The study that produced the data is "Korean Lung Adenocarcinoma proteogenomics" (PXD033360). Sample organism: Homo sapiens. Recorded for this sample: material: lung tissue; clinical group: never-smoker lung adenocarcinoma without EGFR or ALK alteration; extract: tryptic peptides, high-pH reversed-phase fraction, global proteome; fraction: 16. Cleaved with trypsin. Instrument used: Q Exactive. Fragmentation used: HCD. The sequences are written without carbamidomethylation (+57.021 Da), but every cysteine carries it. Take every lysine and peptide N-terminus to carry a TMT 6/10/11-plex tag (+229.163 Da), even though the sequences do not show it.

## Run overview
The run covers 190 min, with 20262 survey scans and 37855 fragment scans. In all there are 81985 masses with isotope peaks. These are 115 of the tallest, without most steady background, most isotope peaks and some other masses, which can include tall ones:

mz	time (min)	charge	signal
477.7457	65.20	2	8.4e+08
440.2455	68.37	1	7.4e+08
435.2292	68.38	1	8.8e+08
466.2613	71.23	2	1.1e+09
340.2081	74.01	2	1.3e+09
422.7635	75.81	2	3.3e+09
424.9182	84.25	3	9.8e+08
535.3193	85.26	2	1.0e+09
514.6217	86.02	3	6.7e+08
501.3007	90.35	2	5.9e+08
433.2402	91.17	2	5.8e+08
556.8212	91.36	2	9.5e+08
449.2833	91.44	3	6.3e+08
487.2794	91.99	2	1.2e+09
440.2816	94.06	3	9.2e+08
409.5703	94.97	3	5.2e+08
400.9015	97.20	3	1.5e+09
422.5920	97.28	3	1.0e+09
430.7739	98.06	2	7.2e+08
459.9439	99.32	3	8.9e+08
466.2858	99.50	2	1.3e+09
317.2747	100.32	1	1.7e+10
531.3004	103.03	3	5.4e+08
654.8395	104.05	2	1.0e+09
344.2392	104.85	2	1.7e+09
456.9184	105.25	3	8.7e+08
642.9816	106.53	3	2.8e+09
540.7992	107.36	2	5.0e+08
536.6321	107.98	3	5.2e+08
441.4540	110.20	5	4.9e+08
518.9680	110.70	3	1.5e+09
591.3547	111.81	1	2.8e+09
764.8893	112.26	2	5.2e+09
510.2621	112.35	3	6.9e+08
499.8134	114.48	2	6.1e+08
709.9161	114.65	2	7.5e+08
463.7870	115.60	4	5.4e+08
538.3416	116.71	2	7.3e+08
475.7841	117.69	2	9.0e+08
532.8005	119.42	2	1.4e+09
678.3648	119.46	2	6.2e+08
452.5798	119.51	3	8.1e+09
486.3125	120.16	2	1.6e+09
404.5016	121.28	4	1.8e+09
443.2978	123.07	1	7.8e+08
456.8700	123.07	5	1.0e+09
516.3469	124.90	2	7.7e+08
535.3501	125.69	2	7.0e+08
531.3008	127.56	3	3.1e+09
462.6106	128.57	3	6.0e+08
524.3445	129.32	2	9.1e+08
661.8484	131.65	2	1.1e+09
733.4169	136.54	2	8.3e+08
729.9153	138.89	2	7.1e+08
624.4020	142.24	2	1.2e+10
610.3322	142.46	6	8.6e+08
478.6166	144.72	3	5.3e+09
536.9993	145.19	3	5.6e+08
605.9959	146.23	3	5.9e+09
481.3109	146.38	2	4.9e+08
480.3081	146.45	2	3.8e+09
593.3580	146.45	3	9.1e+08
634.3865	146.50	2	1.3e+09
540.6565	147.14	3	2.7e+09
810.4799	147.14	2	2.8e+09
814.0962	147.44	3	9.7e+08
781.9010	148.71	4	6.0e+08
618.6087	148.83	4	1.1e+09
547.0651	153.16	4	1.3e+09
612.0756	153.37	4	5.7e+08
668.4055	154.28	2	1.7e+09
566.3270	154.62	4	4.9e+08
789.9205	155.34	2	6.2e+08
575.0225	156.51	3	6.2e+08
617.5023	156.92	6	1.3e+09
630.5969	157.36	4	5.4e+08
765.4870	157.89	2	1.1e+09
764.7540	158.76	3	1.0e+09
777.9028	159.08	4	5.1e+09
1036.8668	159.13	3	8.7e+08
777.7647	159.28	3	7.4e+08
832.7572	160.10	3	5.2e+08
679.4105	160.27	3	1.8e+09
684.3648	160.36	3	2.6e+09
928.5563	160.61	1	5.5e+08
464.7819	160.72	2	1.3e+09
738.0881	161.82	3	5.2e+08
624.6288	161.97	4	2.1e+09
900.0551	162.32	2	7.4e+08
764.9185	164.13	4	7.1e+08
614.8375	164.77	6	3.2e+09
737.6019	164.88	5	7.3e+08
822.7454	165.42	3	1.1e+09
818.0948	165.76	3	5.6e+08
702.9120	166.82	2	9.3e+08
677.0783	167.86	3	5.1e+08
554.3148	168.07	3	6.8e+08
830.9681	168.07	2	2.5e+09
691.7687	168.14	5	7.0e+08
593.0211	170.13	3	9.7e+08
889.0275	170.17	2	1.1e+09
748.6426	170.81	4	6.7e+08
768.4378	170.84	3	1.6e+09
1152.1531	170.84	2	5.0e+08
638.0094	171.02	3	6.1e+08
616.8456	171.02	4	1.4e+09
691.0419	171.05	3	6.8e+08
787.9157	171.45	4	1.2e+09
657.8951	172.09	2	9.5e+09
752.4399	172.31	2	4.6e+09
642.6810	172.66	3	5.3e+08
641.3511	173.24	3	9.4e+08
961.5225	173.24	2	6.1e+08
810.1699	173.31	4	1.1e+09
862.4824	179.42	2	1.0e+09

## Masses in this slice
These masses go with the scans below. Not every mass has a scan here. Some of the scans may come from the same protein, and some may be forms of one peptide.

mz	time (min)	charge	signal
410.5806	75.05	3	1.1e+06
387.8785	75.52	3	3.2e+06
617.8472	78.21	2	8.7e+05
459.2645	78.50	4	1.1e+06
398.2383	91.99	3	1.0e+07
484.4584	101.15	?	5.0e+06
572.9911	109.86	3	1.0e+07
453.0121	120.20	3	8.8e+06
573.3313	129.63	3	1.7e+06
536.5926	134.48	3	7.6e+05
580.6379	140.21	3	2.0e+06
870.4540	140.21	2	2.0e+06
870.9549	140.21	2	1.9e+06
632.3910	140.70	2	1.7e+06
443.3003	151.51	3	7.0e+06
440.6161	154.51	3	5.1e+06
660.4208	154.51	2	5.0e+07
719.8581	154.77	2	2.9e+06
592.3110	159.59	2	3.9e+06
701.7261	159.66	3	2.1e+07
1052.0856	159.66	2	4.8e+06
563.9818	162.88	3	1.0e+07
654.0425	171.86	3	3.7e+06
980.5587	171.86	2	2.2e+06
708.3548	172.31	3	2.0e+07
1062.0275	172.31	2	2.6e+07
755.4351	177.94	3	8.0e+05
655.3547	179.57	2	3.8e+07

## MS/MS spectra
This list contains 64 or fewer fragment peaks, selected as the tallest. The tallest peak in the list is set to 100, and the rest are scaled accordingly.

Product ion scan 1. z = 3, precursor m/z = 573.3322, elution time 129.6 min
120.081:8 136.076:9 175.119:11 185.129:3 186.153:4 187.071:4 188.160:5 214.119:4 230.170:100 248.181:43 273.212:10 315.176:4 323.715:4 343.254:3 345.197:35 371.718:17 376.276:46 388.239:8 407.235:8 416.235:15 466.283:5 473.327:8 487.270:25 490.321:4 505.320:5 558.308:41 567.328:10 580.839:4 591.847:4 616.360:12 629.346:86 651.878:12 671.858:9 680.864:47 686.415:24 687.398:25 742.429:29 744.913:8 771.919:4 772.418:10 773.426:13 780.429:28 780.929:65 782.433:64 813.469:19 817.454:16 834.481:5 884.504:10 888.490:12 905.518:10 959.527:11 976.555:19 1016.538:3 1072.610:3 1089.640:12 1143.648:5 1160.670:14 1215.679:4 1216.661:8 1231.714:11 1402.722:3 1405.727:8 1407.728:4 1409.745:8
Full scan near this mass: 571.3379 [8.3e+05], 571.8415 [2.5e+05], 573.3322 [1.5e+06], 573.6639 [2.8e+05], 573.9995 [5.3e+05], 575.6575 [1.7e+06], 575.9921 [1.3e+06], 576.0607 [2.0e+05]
Leading candidate: DAAAALAAMNGRK
Assignment confidence: 0.99
Competing matches: n/a
Source protein: Nucleolysin TIAR (TIAL1, Q01085)
What each peak is:
internal AL 185.129
internal AAA 214.119
intact tag 230.170
b1 345.197
y1 376.276
a2 388.239
b2 416.235
b3 487.270
b4 558.308
precursor-18^3+ 567.328
y9^2+ 580.839
y10^2+ 616.360
b5 629.346
y11^2+ 651.878
b12^2+ 671.858
y4-17 686.415
y12^2+ 687.398
b6 742.429
b7 813.469
y5-17 817.454
y5 834.481
b8 884.504
y6-17 888.490
y6 905.518
y7-17 959.527
y7 976.555
y8-17 1072.610
y8 1089.640
y9-17 1143.648
y9 1160.670
y10 1231.714

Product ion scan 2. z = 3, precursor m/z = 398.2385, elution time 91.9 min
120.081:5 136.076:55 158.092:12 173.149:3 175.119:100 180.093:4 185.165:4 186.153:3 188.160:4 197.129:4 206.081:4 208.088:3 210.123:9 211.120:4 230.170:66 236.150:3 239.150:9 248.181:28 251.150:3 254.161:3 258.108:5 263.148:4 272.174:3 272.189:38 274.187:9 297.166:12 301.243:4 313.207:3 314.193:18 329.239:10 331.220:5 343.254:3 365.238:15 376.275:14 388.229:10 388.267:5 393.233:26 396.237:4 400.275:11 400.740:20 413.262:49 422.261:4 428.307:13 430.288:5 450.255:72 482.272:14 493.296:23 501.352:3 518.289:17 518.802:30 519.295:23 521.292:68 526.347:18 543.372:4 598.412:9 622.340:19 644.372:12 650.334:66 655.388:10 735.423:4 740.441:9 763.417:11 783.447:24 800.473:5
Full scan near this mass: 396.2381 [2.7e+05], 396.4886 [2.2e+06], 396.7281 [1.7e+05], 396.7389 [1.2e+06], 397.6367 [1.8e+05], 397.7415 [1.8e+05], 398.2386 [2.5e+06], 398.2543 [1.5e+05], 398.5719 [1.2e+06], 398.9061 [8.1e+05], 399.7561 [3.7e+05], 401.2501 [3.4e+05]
Leading candidate: YGAEIVRR
Assignment confidence: 0.99
Competing matches: n/a
Source protein: Carbohydrate sulfotransferase 14 (CHST14, Q8NCH0)
What each peak is:
imm. Y 136.076
y1-17 158.092
y1 175.119
intact tag 230.170
internal GAE 258.108
y4^2+ 272.189
y2-18 313.207
y2-17 314.193
y2 331.220
a1 365.238
b1 393.233
y7^2+ 400.740
y3-17 413.262
a2 422.261
y3 430.288
b2 450.255
a3 493.296
b3 521.292
y4-17 526.347
y4 543.372
a4 622.340
b4 650.334
y5-17 655.388
a5 735.423
b5 763.417
y7-17 783.447
y7 800.473

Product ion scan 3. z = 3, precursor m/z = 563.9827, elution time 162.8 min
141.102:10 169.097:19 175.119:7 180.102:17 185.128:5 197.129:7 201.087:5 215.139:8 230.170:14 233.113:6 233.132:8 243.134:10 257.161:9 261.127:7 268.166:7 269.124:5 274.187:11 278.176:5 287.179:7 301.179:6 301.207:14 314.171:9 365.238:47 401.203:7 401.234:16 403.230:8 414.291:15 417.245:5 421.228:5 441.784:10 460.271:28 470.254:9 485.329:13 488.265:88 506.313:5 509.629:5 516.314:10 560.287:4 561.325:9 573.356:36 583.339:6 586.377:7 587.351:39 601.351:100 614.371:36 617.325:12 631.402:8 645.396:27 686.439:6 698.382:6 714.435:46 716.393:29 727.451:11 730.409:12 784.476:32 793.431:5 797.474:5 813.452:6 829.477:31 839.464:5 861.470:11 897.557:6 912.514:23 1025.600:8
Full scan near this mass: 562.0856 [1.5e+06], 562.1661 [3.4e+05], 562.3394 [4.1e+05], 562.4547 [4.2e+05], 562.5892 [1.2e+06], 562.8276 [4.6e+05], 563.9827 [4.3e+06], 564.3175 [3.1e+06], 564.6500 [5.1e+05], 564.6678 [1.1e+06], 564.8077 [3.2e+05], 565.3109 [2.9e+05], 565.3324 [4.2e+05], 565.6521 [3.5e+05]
Leading candidate: GNSIIM[Oxidation]LEALERV
Assignment confidence: 0.99
Competing matches: n/a
Source protein: Putative small nuclear ribonucleoprotein G-like protein 15 (SNRPGP15, A8MWD9) (or a close relative)
What each peak is:
internal AL 185.128
internal EA 201.087
internal LE-28 215.139
intact tag 230.170
internal IM[Oxidation]-28 233.132
internal LE 243.134
y2-17 257.161
internal IM[Oxidation] 261.127
y2 274.187
internal LEA 314.171
b2 401.234
y3 403.230
a3 460.271
b3-18 470.254
b3 488.265
y4 516.314
a4 573.356
b4-18 583.339
y5 587.351
b4 601.351
a5 686.439
y6-18 698.382
b5 714.435
y6 716.393
b6-64 797.474
y7 829.477
b6 861.470
y8-64 912.514
y9-64 1025.600

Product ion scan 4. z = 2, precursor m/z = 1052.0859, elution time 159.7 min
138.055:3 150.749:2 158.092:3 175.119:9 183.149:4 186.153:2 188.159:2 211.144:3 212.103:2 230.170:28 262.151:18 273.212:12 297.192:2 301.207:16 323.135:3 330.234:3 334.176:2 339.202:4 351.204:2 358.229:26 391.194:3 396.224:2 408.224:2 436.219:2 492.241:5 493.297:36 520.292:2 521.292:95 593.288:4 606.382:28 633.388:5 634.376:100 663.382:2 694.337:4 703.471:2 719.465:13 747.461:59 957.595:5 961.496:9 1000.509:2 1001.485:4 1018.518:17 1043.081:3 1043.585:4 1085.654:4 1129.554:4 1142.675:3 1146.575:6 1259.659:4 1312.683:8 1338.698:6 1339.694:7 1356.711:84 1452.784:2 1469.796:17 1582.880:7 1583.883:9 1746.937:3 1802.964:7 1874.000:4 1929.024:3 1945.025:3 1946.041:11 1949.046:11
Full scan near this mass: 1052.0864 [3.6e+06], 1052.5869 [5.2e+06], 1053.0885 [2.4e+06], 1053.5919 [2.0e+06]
Leading candidate: AGYIIPLQGPGLTTTESR
Assignment confidence: 0.99
Competing matches: n/a
Source protein: Lysosomal alpha-glucosidase (GAA, P10253)
What each peak is:
y1-17 158.092
y1 175.119
internal IP-28 183.149
internal IP 211.144
internal GPG 212.103
intact tag 230.170
y2 262.151
a1 273.212
b1 301.207
a2 330.234
internal GYI 334.176
internal PLQ 339.202
b2 358.229
y3 391.194
internal PLQG 396.224
y4 492.241
a3 493.297
b3 521.292
y5 593.288
a4 606.382
b4 634.376
y6 694.337
a5 719.465
b5 747.461
b7 957.595
y9 961.496
y10-18 1000.509
y10-17 1001.485
y10 1018.518
precursor-18^2+ 1043.081
precursor-18^2+ iso1 1043.585
b8 1085.654
y11-17 1129.554
b9 1142.675
y11 1146.575
y12 1259.659
y13-18 1338.698
y13-17 1339.694
y13 1356.711
y14 1469.796
y15 1582.880
y15 iso1 1583.883
y17 1802.964

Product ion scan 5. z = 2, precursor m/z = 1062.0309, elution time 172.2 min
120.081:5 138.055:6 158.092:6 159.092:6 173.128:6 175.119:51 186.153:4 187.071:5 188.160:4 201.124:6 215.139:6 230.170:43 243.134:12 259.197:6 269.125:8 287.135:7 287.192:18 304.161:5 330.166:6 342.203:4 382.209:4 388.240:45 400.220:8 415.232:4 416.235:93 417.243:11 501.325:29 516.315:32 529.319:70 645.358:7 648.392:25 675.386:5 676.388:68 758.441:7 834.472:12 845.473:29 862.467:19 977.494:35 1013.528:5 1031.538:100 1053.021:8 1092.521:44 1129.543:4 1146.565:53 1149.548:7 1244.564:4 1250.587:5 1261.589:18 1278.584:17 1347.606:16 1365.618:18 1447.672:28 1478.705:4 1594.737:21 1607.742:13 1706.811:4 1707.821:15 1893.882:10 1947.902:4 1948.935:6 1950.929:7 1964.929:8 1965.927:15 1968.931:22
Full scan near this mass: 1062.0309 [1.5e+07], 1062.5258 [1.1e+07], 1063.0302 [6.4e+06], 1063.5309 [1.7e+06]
Leading candidate: GELFWDDGESLEVLER
Assignment confidence: 0.99
Competing matches: n/a
Source protein: Lysosomal alpha-glucosidase (GAA, P10253)
What each peak is:
imm. F 120.081
y1-17 158.092
imm. W 159.092
internal SL-28 173.128
y1 175.119
internal GE 187.071
internal SL 201.124
internal EL-28 215.139
intact tag 230.170
internal EL 243.134
a1 259.197
y2-17 287.135
b1 287.192
y2 304.161
internal ESL 330.166
internal LEV 342.203
a2 388.240
y3-17 400.220
b2 416.235
y3 417.243
a3 501.325
y4 516.315
b3 529.319
y5 645.358
a4 648.392
b4 676.388
y6 758.441
a5 834.472
y7 845.473
b5 862.467
b6 977.494
y9-18 1013.528
y9 1031.538
precursor-18^2+ 1053.021
b7 1092.521
y10-17 1129.543
y10 1146.565
b8 1149.548
y11-17 1244.564
a9 1250.587
y11 1261.589
b9 1278.584
b10-18 1347.606
b10 1365.618
y12 1447.672
b11 1478.705
y13 1594.737
b12 1607.742
b13 1706.811
y14 1707.821
b15 1948.935

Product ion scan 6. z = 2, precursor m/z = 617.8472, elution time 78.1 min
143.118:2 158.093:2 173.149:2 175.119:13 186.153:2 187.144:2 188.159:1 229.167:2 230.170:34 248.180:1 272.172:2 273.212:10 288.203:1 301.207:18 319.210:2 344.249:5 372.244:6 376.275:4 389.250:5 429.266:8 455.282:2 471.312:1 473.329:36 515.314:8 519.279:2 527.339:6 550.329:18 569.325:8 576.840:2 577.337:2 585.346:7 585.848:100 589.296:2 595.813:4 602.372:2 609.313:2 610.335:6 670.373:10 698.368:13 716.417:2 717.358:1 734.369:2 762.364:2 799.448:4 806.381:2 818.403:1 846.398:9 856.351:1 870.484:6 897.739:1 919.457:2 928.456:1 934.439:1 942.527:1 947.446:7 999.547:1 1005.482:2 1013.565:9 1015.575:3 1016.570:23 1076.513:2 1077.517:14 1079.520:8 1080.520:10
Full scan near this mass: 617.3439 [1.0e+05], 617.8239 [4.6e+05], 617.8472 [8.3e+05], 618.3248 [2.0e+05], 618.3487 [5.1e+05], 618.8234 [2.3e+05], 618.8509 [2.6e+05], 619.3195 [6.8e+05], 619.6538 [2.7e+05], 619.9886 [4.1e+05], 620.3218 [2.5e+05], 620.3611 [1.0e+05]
Leading candidate: AAM[Oxidation]NEPK
Assignment confidence: 0.99
Competing matches: n/a
Source protein: Heterochromatin protein 1-binding protein 3 (HP1BP3, Q5SSJ5)
What each peak is:
intact tag 230.170
a1 273.212
b1 301.207
a2 344.249
b2 372.244
y1 376.275
b3-64 455.282
y2 473.329
b3 519.279
b4-64 569.325
y3-17 585.346
precursor-64^2+ 585.848
y3 602.372
b5-64 698.368
y4 716.417
a5 734.369
b5 762.364
y5-64 799.448
y6-64 870.484

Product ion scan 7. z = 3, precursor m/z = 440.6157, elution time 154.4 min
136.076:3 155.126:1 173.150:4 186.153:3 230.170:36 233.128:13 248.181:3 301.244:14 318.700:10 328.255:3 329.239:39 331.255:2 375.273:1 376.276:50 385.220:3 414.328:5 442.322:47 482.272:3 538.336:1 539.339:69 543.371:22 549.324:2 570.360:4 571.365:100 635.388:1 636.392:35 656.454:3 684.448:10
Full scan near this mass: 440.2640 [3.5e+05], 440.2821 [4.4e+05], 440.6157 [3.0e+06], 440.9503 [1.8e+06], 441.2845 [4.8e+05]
Leading candidate: VLEIPYK
Assignment confidence: 0.99
Competing matches: n/a
Source protein: Serpin B3 (SERPINB3, P29508) (or a close relative)
What each peak is:
imm. Y 136.076
intact tag 230.170
a1 301.244
y3^2+ 318.700
b1 329.239
y1 376.276
a2 414.328
b2 442.322
y2 539.339
a3 543.371
b3 571.365
y3 636.392
a4 656.454
b4 684.448

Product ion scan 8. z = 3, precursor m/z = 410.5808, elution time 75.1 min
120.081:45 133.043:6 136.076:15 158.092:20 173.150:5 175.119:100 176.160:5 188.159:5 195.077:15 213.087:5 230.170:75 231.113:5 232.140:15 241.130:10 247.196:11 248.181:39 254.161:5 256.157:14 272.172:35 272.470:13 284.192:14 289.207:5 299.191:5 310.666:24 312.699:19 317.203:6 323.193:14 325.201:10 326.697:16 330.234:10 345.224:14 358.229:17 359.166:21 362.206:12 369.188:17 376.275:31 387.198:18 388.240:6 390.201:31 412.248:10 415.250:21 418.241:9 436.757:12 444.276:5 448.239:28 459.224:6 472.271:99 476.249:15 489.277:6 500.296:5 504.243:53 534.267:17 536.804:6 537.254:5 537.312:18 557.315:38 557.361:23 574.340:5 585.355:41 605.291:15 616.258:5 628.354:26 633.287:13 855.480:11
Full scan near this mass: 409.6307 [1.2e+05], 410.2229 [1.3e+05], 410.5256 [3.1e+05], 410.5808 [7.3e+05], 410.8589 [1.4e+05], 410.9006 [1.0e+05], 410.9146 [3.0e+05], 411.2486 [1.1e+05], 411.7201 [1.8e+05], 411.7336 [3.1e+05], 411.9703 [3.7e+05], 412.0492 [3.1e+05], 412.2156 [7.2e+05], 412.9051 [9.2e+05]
Leading candidate: QGGLAGSVRR
Assignment confidence: 0.99
Competing matches: n/a
Source protein: Caveolae-associated protein 3 (CAVIN3, Q969G5)
What each peak is:
y1-17 158.092
y1 175.119
intact tag 230.170
y6^2+ 323.193
a1 330.234
b1 358.229
b2 415.250
y9^2+ 436.757
a3 444.276
b3 472.271
y4-17 500.296
y5-17 557.315
a4 557.361
y5 574.340
b4 585.355
y6-17 628.354
y9-17 855.480

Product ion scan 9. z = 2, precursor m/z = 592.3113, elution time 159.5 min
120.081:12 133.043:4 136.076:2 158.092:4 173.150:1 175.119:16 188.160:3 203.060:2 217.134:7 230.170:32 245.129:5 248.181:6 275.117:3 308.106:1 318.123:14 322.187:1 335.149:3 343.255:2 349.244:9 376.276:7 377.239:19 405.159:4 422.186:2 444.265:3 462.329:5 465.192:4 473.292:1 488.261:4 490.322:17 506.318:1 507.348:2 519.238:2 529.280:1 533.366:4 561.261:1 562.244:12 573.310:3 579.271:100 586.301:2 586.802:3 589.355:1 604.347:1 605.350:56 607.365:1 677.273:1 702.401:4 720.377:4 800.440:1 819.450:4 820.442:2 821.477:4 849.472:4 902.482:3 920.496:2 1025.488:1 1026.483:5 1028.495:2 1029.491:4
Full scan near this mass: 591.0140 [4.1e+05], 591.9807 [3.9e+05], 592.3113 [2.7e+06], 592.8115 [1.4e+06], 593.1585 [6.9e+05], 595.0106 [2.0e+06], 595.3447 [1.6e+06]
Leading candidate: FIDPFCR
Assignment confidence: 0.99
Competing matches: n/a
Source protein: Ribosomal RNA processing protein 1 homolog A (RRP1, P56182)
What each peak is:
imm. F 120.081
imm. C(cam) 133.043
y1-17 158.092
y1 175.119
internal PF-28 217.134
intact tag 230.170
internal PF 245.129
internal FC 308.106
y2-17 318.123
y2 335.149
a1 349.244
b1 377.239
internal PFC 405.159
a2 462.329
y3-17 465.192
b2 490.322
y4-18 561.261
y4-17 562.244
y4 579.271
b3 605.350
y5-17 677.273
b4 702.401
a5 821.477
b5 849.472

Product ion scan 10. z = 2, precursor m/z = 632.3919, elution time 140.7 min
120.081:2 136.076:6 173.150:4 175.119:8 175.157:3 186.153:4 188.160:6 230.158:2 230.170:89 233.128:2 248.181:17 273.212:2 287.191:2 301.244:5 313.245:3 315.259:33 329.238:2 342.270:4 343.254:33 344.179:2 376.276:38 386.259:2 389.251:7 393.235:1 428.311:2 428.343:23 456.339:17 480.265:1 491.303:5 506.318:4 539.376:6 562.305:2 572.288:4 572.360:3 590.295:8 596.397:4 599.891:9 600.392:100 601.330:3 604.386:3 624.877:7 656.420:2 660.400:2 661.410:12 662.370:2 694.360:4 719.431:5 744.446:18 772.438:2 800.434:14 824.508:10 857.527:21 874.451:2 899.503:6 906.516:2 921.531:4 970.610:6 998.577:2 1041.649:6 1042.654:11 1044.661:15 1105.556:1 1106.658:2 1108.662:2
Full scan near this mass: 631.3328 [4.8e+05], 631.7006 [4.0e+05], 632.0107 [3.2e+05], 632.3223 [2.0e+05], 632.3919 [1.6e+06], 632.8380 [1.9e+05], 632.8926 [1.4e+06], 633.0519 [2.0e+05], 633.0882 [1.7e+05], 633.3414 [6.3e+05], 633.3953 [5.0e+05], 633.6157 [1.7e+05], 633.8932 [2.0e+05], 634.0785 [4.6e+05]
Leading candidate: IIM[Oxidation]GLDK
Assignment confidence: 0.99
Competing matches: n/a
Source protein: Nuclear cap-binding protein subunit 2 (NCBP2, P52298)
What each peak is:
intact tag 230.170
a1 315.259
b1 343.254
y1 376.276
a2 428.343
b2 456.339
y2 491.303
b3-64 539.376
b4-64 596.397
precursor-64^2+ 600.392
y3 604.386
b4 660.400
y4 661.410
y5-64 744.446
b6-64 824.508
y6-64 857.527
y6 921.531

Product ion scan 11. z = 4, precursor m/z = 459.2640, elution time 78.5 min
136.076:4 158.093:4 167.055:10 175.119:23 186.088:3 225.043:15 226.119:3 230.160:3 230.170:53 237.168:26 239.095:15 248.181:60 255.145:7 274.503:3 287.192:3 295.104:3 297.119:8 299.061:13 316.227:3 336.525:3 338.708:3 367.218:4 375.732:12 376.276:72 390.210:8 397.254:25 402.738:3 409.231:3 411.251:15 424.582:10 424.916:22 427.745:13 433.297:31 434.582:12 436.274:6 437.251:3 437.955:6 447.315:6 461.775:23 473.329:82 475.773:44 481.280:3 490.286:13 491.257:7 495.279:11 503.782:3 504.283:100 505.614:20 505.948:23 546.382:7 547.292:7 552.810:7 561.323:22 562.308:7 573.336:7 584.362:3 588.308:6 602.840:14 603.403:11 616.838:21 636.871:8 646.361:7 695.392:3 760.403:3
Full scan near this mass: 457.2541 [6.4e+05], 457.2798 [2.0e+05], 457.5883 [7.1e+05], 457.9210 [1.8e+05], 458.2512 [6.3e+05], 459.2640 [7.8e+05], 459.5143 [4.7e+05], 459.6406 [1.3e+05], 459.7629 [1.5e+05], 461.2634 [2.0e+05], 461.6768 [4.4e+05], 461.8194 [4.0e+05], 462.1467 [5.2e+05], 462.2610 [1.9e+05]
Leading candidate: LRGHGAEGPQEPK
Assignment confidence: 0.99
Competing matches: n/a
Source protein: EH domain-binding protein 1-like protein 1 (EHBP1L1, Q8N3D4)
What each peak is:
internal PQ 226.119
intact tag 230.170
y2^2+ 237.168
b6^3+ 274.503
b8^3+ 336.525
b4-17^2+ 338.708
b5-17^2+ 367.218
b5^2+ 375.732
y1 376.276
b6-17^2+ 402.738
b6^2+ 411.251
y2 473.329
b7^2+ 475.773
b8-18^2+ 495.279
b8^2+ 504.283
b9^2+ 552.810
y3-18 584.362
b10^2+ 616.838

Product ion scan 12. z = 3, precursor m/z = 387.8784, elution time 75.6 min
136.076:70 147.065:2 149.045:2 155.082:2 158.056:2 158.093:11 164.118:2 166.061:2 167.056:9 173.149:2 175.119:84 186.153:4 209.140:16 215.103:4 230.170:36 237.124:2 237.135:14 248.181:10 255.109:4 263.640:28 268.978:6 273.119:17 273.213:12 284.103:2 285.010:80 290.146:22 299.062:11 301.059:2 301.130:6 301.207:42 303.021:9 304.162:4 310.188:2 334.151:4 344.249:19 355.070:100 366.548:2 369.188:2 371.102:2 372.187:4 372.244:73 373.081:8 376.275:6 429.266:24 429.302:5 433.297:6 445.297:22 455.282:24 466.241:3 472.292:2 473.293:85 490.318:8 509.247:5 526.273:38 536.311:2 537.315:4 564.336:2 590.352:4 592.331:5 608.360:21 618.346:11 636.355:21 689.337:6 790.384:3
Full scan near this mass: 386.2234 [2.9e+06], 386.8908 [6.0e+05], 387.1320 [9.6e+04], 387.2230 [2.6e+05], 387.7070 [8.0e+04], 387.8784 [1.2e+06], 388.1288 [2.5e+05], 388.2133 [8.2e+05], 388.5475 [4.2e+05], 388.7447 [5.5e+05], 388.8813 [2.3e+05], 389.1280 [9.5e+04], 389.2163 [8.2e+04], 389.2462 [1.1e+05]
Leading candidate: AATYHVDR
Assignment confidence: 0.99
Competing matches: n/a
Source protein: Serpin B3 (SERPINB3, P29508) (or a close relative)
What each peak is:
imm. Y 136.076
y1-17 158.093
y1 175.119
internal HV-28 209.140
internal VD 215.103
intact tag 230.170
internal HV 237.135
y4^2+ 263.640
y2-17 273.119
a1 273.213
y2 290.146
internal YH 301.130
b1 301.207
a2 344.249
y3-17 372.187
b2 372.244
a3 445.297
b3-18 455.282
b3 473.293
y4-17 509.247
y4 526.273
a4 608.360
b4-18 618.346
b4 636.355
y5 689.337
y6 790.384

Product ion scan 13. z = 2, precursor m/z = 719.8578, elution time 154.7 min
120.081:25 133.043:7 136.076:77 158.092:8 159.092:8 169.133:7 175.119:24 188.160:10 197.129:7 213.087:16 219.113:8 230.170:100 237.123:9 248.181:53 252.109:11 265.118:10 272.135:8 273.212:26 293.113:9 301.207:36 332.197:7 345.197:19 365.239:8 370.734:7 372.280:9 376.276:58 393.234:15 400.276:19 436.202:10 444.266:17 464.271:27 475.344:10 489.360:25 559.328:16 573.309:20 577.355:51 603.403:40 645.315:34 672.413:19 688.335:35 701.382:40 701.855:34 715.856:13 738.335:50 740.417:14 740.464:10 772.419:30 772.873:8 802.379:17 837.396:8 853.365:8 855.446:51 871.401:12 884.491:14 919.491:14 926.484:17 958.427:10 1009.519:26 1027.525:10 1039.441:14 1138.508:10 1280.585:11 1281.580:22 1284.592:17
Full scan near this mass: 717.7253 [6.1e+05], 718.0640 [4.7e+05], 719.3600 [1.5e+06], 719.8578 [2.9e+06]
Leading candidate: AVWDAFCANR
Assignment confidence: 0.99
Competing matches: n/a
Source protein: Trafficking protein particle complex subunit 11 (TRAPPC11, Q7Z392)
What each peak is:
imm. F 120.081
imm. C(cam) 133.043
y1-17 158.092
imm. W 159.092
y1 175.119
intact tag 230.170
y2-17 272.135
a1 273.212
b1 301.207
a2 372.280
b2 400.276
b4 701.382
y6 738.335
b5 772.419
y7 853.365
b6 919.491
y8 1039.441
y9 1138.508

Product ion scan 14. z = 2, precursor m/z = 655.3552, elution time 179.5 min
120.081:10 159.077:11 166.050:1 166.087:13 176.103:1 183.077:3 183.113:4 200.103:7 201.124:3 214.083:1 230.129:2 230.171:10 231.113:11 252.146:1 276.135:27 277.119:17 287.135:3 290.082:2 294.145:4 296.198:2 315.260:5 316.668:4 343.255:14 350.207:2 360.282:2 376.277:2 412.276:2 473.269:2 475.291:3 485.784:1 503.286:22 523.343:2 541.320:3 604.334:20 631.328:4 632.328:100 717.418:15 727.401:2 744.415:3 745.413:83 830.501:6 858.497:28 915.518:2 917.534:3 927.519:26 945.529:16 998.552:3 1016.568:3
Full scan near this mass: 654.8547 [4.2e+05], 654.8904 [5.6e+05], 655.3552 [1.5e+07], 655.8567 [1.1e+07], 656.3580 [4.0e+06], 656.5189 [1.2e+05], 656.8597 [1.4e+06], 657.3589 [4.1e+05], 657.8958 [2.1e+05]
Leading candidate: LCELLSAQF
Assignment confidence: 0.99
Competing matches: n/a
Source protein: AP-2 complex subunit alpha-2 (AP2A2, O94973)
What each peak is:
imm. F 120.081
internal SA 159.077
y1 166.087
internal LS-18 183.113
internal AQ 200.103
internal LS 201.124
intact tag 230.171
y2-18 276.135
y2-17 277.119
internal SAQ 287.135
internal CE 290.082
y2 294.145
a1 315.260
b1 343.255
a2 475.291
b2 503.286
a3 604.334
b3 632.328
a4 717.418
b4-18 727.401
b4 745.413
a5 830.501
b5 858.497
a6 917.534
b6-18 927.519
b6 945.529
b7-18 998.552
b7 1016.568

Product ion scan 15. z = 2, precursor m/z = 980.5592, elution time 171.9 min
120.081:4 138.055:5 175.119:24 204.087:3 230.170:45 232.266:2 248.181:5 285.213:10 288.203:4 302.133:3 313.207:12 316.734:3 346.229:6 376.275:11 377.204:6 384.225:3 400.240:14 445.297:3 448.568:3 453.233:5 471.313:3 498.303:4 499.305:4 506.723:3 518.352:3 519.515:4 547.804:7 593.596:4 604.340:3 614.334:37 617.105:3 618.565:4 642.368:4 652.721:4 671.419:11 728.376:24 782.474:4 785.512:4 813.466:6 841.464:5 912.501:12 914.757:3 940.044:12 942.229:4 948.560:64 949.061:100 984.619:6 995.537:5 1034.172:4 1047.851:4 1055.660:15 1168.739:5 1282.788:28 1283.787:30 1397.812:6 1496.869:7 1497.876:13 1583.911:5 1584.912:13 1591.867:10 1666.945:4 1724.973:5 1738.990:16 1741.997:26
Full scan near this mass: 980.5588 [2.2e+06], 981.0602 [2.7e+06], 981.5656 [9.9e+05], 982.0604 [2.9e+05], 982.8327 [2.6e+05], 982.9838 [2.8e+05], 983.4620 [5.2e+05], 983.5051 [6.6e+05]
Leading candidate: M[Oxidation]SVDNLATVIGVNLIR
Assignment confidence: 0.99
Competing matches: n/a
Source protein: Rho GTPase-activating protein 25 (ARHGAP25, P42331)
What each peak is:
y1 175.119
intact tag 230.170
y2 288.203
b1 377.204
b2-64 400.240
y4-17 498.303
b3-64 499.305
b4-64 614.334
y6 671.419
b5-64 728.376
b6-64 841.464
b7-64 912.501
precursor-64^2+ 948.560
precursor-64^2+ iso1 949.061
y9 984.619
y10 1055.660
y11 1168.739
y12 1282.788
y12 iso1 1283.787
y13 1397.812
y14 1496.869
y15 1583.911

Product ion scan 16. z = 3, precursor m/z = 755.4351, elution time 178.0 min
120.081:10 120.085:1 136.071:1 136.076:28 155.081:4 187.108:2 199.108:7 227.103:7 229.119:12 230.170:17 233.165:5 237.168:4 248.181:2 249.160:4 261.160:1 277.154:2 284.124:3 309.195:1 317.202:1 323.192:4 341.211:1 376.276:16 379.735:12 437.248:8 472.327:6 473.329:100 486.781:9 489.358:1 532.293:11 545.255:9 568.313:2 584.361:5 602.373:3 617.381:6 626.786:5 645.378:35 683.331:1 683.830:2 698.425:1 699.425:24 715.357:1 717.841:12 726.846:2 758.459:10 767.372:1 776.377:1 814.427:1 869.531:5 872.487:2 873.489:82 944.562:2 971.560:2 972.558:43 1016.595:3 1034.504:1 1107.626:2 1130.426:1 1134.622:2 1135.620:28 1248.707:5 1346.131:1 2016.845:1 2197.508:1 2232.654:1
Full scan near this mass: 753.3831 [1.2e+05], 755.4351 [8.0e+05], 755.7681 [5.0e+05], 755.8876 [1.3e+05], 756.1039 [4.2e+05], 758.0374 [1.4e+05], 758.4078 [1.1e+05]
Leading candidate: STGGILDVYIFLGPEPK
Assignment confidence: 0.99
Competing matches: n/a
Source protein: Lysosomal alpha-glucosidase (GAA, P10253)
What each peak is:
imm. F 120.081
imm. Y 136.076
internal GP 155.081
internal PE-28 199.108
internal PE 227.103
internal LD 229.119
intact tag 230.170
internal IF-28 233.165
y2^2+ 237.168
internal YI-28 249.160
internal IF 261.160
internal YI 277.154
internal GPE 284.124
b1 317.202
y4-18^2+ 341.211
y1 376.276
y2 473.329
b4 532.293
y3-18 584.361
y3 602.373
a5 617.381
b5 645.378
y4 699.425
b6 758.459
y6 869.531
b7 873.489
a8 944.562
b8 972.558
y7 1016.595
a9 1107.626
b9 1135.620
b10 1248.707

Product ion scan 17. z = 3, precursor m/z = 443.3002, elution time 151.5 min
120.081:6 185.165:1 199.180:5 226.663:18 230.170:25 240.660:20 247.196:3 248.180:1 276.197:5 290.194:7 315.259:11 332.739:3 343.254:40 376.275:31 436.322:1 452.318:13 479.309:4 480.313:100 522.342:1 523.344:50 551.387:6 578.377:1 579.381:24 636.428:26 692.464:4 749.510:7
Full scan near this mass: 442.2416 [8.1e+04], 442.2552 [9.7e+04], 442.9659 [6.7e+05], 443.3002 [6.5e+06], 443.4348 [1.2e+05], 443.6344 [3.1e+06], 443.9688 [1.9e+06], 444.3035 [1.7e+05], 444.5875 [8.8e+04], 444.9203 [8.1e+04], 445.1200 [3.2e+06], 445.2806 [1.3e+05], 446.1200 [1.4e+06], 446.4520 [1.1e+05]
Leading candidate: LHVLLFK
Assignment confidence: 0.99
Competing matches: n/a
Source protein: Caveolae-associated protein 3 (CAVIN3, Q969G5)
What each peak is:
imm. F 120.081
intact tag 230.170
b2^2+ 240.660
b3^2+ 290.194
a1 315.259
b1 343.254
y1 376.275
a2 452.318
b2 480.313
y2 523.344
a3 551.387
b3 579.381
y3 636.428
b4 692.464
y4 749.510

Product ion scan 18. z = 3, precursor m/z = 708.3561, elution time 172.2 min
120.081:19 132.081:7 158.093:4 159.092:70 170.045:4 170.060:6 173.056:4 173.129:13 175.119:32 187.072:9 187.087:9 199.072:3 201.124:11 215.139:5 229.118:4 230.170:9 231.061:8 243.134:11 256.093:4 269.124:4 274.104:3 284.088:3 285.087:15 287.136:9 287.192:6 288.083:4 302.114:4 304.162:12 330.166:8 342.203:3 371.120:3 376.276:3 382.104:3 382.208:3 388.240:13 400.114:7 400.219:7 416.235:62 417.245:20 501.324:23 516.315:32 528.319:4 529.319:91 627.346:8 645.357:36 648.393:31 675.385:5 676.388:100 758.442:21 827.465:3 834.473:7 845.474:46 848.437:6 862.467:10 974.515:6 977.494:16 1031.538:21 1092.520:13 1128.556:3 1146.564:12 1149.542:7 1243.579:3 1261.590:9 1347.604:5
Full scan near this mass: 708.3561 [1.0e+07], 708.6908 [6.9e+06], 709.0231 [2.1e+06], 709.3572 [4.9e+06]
Same neutral mass as scan 5, in a different charge state and at about the same time. Shared peaks include that scan's y3, y4, y5, y6, y7, y9, y10 and y11.
Leading candidate: GELFWDDGESLEVLER
Assignment confidence: 0.99
Competing matches: n/a
Source protein: Lysosomal alpha-glucosidase (GAA, P10253)
What each peak is:
imm. F 120.081
y1-17 158.093
imm. W 159.092
internal DG 173.056
internal SL-28 173.129
y1 175.119
internal GE 187.072
internal SL 201.124
internal EL-28 215.139
internal EV 229.118
intact tag 230.170
internal DD 231.061
internal EL 243.134
internal GES-18 256.093
internal GES 274.104
y2-17 287.136
b1 287.192
internal DDG 288.083
internal WD 302.114
y2 304.162
internal ESL 330.166
internal LEV 342.203
a2 388.240
y3-17 400.219
b2 416.235
y3 417.245
a3 501.324
y4 516.315
b3 529.319
y5-18 627.346
y5 645.357
a4 648.393
b4 676.388
y6 758.442
y7-18 827.465
a5 834.473
y7 845.474
b5 862.467
y8 974.515
b6 977.494
y9 1031.538
b7 1092.520
y10-18 1128.556
y10 1146.564
b8 1149.542
y11-18 1243.579
y11 1261.590
b10-18 1347.604

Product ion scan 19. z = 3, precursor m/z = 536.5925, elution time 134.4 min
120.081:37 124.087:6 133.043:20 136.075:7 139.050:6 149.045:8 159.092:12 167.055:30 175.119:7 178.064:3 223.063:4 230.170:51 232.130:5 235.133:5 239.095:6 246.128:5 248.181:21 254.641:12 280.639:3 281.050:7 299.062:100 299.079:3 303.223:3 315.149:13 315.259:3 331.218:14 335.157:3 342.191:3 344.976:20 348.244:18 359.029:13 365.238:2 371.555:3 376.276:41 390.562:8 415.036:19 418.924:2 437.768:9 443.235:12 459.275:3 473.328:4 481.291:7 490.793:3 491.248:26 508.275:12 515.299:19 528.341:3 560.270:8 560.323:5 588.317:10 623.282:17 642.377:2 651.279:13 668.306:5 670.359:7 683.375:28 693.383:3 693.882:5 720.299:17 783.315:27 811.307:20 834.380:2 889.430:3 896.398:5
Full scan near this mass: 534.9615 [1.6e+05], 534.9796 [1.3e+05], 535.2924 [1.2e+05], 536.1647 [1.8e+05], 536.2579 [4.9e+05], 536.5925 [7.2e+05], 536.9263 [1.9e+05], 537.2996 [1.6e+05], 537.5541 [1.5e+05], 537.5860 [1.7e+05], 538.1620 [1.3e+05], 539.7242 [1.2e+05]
Leading candidate: TQEWDEFPNGR
Assignment confidence: 0.55
Competing matches: TCCCLFCK picked at isotope +1 (0.20); other (0.25)
Source protein: Methylenetetrahydrofolate reductase (NADPH) (MTHFR, P42898), if the peptide is right
What each peak is for the first candidate:
imm. F 120.081
imm. W 159.092
y1 175.119
intact tag 230.170
a1 303.223
b1 331.218
y4 443.235
b2 459.275
a3 560.323
b3 588.317
y7 834.380
b5 889.430

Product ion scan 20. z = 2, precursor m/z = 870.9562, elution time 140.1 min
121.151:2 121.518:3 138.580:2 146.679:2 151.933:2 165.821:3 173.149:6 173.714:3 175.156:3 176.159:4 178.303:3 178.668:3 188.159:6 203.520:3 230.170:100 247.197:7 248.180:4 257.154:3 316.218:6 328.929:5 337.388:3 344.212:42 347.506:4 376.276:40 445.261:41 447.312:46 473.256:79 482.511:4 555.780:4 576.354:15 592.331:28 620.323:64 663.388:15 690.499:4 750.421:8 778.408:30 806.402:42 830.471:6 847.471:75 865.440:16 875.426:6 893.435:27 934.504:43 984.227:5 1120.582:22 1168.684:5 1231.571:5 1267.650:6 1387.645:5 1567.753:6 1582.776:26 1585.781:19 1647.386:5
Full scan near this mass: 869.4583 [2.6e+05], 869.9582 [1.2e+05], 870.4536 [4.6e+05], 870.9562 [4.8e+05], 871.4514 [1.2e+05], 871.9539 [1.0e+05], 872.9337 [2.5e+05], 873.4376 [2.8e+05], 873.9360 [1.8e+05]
Leading candidate: NEFWSPSSEAK picked at isotope +1
Assignment confidence: 0.99
Competing matches: n/a
Source protein: Rho GTPase-activating protein 25 (ARHGAP25, P42331)
What each peak is:
intact tag 230.170
a1 316.218
b1 344.212
y1 376.276
a2 445.261
y2 447.312
b2 473.256
y3 576.354
a3 592.331
b3 620.323
y4 663.388
y5 750.421
a4 778.408
b4 806.402
y6 847.471
a5 865.440
b5-18 875.426
b5 893.435
y7 934.504
y8 1120.582
y9 1267.650

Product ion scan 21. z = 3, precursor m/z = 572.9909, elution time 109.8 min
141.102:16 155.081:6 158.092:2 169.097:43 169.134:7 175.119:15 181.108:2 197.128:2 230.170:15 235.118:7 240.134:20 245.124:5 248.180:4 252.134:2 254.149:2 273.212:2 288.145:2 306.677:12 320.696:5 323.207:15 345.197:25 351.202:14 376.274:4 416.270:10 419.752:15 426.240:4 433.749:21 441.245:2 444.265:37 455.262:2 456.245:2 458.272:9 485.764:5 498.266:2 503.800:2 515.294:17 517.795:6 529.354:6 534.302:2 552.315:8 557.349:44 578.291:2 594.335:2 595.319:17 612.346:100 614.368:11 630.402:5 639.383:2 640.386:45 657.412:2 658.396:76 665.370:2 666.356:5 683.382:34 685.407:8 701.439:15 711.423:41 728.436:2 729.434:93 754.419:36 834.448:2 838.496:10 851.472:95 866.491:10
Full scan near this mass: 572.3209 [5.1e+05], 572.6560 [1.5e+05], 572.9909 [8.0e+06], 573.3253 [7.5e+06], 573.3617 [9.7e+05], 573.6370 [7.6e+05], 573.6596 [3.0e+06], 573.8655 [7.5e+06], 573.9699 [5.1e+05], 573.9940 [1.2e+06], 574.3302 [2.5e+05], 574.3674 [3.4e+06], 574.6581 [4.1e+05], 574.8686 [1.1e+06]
Leading candidate: DVLTAHPAAPGPVSR
Assignment confidence: 0.99
Competing matches: n/a
Source protein: SUN domain-containing protein 1 (SUN1, O94901)
What each peak is:
internal PA-28 141.102
internal PG 155.081
y1-17 158.092
internal PA 169.097
internal PV-28 169.134
y1 175.119
internal PV 197.128
intact tag 230.170
internal HP 235.118
internal PAA 240.134
y2-17 245.124
internal PGP 252.134
internal GPV 254.149
y6^2+ 306.677
b1 345.197
internal PGPV 351.202
a2 416.270
y9^2+ 426.240
b6^2+ 433.749
y4-17 441.245
b2 444.265
y4 458.272
y10-18^2+ 485.764
y5-17 498.266
y5 515.294
b8^2+ 517.795
a3 529.354
b3 557.349
y6-18 594.335
y6-17 595.319
y6 612.346
a4 630.402
b4-18 640.386
b4 658.396
y7-18 665.370
y7-17 666.356
y7 683.382
a5 701.439
b5-18 711.423
b5 729.434
y8 754.419
y9-17 834.448
a6 838.496
y9 851.472
b6 866.491

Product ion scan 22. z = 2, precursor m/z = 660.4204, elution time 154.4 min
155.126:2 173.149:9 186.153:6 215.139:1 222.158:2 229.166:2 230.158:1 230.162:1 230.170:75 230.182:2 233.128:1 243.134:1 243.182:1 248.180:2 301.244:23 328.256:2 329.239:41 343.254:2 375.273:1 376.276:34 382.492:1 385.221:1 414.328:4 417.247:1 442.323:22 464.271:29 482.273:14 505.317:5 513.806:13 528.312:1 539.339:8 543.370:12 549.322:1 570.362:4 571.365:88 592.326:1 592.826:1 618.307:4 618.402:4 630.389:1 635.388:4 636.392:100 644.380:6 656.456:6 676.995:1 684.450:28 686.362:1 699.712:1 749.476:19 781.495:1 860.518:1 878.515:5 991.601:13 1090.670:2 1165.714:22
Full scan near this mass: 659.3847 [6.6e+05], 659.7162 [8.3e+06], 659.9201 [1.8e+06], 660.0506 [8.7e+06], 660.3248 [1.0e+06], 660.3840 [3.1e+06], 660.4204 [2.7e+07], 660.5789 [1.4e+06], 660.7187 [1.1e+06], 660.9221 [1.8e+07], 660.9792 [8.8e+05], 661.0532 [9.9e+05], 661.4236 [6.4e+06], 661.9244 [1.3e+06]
The same neutral mass as scan 7, at another charge and at about the same time. Recurring here: scan 7's b1, b2, b3, b4, y1, y2 and y3.
Leading candidate: VLEIPYK
Assignment confidence: 0.99
Competing matches: n/a
Source protein: Serpin B3 (SERPINB3, P29508) (or a close relative)
What each peak is:
internal LE-28 215.139
intact tag 230.170
internal LE 243.134
a1 301.244
b1 329.239
y1 376.276
a2 414.328
b2 442.323
y2 539.339
a3 543.370
b3 571.365
y3 636.392
a4 656.456
b4 684.450
y4 749.476
b5 781.495
y5 878.515
y6 991.601

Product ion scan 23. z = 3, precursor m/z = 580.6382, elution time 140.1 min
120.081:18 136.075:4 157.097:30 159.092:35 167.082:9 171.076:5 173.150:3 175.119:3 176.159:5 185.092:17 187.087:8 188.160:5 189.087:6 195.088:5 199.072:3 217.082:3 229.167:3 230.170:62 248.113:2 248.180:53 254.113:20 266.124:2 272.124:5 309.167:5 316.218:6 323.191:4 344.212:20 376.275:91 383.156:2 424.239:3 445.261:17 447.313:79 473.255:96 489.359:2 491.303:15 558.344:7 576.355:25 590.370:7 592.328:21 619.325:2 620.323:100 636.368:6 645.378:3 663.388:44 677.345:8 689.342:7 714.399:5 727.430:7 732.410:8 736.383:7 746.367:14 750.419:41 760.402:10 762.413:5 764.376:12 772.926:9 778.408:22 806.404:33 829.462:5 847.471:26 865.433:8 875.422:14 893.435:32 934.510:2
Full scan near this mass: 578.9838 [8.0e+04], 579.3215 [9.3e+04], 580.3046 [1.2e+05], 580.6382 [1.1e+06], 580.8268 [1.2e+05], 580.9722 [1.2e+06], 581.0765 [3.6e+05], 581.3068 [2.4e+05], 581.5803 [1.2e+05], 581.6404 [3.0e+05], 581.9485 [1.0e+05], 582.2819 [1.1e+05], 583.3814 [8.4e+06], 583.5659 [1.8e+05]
Leading candidate: NEFWSPSSEAK
Assignment confidence: 0.99
Competing matches: n/a
Source protein: Rho GTPase-activating protein 25 (ARHGAP25, P42331)
What each peak is:
imm. F 120.081
internal SP-28 157.097
imm. W 159.092
internal SP-18 167.082
internal SP 185.092
internal SE-28 189.087
internal SE-18 199.072
internal SE 217.082
intact tag 230.170
internal SPS-18 254.113
internal SPS 272.124
a1 316.218
y4-18^2+ 323.191
b1 344.212
y1 376.275
y6^2+ 424.239
a2 445.261
y2 447.313
b2 473.255
y3-18 558.344
y3 576.355
a3 592.328
b3 620.323
y4-18 645.378
y4 663.388
y5-18 732.410
y5 750.419
a4 778.408
b4 806.404
y6-18 829.462
y6 847.471
b5-18 875.422
b5 893.435
y7 934.510

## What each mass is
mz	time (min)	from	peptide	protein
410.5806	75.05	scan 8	QGGLAGSVRR	CAVIN3
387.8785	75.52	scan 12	AATYHVDR	SERPINB3 (or a close relative)
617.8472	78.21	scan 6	AAM[Oxidation]NEPK	HP1BP3
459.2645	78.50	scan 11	LRGHGAEGPQEPK	EHBP1L1
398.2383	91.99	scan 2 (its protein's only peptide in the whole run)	YGAEIVRR	CHST14 (rests on one peptide)
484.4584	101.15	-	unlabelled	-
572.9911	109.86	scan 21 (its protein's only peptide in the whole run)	DVLTAHPAAPGPVSR	SUN1 (rests on one peptide)
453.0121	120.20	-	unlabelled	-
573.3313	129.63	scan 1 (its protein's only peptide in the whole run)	DAAAALAAMNGRK	TIAL1 (rests on one peptide)
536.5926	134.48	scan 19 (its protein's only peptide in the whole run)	TQEWDEFPNGR (uncertain)	MTHFR, if the peptide is right (rests on one peptide)
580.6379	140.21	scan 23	NEFWSPSSEAK	ARHGAP25
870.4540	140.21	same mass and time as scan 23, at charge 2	NEFWSPSSEAK	ARHGAP25
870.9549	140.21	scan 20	NEFWSPSSEAK picked at isotope +1	ARHGAP25
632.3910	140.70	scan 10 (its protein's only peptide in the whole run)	IIM[Oxidation]GLDK	NCBP2 (rests on one peptide)
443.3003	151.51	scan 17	LHVLLFK	CAVIN3
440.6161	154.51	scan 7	VLEIPYK	SERPINB3 (or a close relative)
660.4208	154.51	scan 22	VLEIPYK	SERPINB3 (or a close relative)
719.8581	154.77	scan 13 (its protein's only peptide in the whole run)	AVWDAFCANR	TRAPPC11 (rests on one peptide)
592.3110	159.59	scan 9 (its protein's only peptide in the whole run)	FIDPFCR	RRP1 (rests on one peptide)
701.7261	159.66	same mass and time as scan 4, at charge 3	AGYIIPLQGPGLTTTESR	GAA
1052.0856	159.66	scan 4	AGYIIPLQGPGLTTTESR	GAA
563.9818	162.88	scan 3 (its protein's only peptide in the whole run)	GNSIIM[Oxidation]LEALERV	SNRPGP15 (or a close relative) (rests on one peptide)
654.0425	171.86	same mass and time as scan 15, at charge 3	M[Oxidation]SVDNLATVIGVNLIR	ARHGAP25
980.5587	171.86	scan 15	M[Oxidation]SVDNLATVIGVNLIR	ARHGAP25
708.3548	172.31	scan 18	GELFWDDGESLEVLER	GAA
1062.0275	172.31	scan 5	GELFWDDGESLEVLER	GAA
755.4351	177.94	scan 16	STGGILDVYIFLGPEPK	GAA
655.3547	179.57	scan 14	LCELLSAQF	AP2A2

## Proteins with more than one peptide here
- Scans 4, 5, 16 and 18: 3 peptides of Lysosomal alpha-glucosidase (GAA, P10253). These scans cover residues 332-348, 820-837 and 855-870 of its 952 residues.
- Scans 7, 12 and 22: 2 peptides of Serpin B3 (SERPINB3, P29508). These scans cover residues 70-77 and 231-237 of its 390 residues. Each could also come from a close relative.
- Scans 8 and 17: 2 peptides of Caveolae-associated protein 3 (CAVIN3, Q969G5). These scans cover residues 50-59 and 122-128 of its 261 residues.
- Scans 15, 20 and 23: 2 peptides of Rho GTPase-activating protein 25 (ARHGAP25, P42331). These scans cover residues 307-322 and 467-477 of its 645 residues.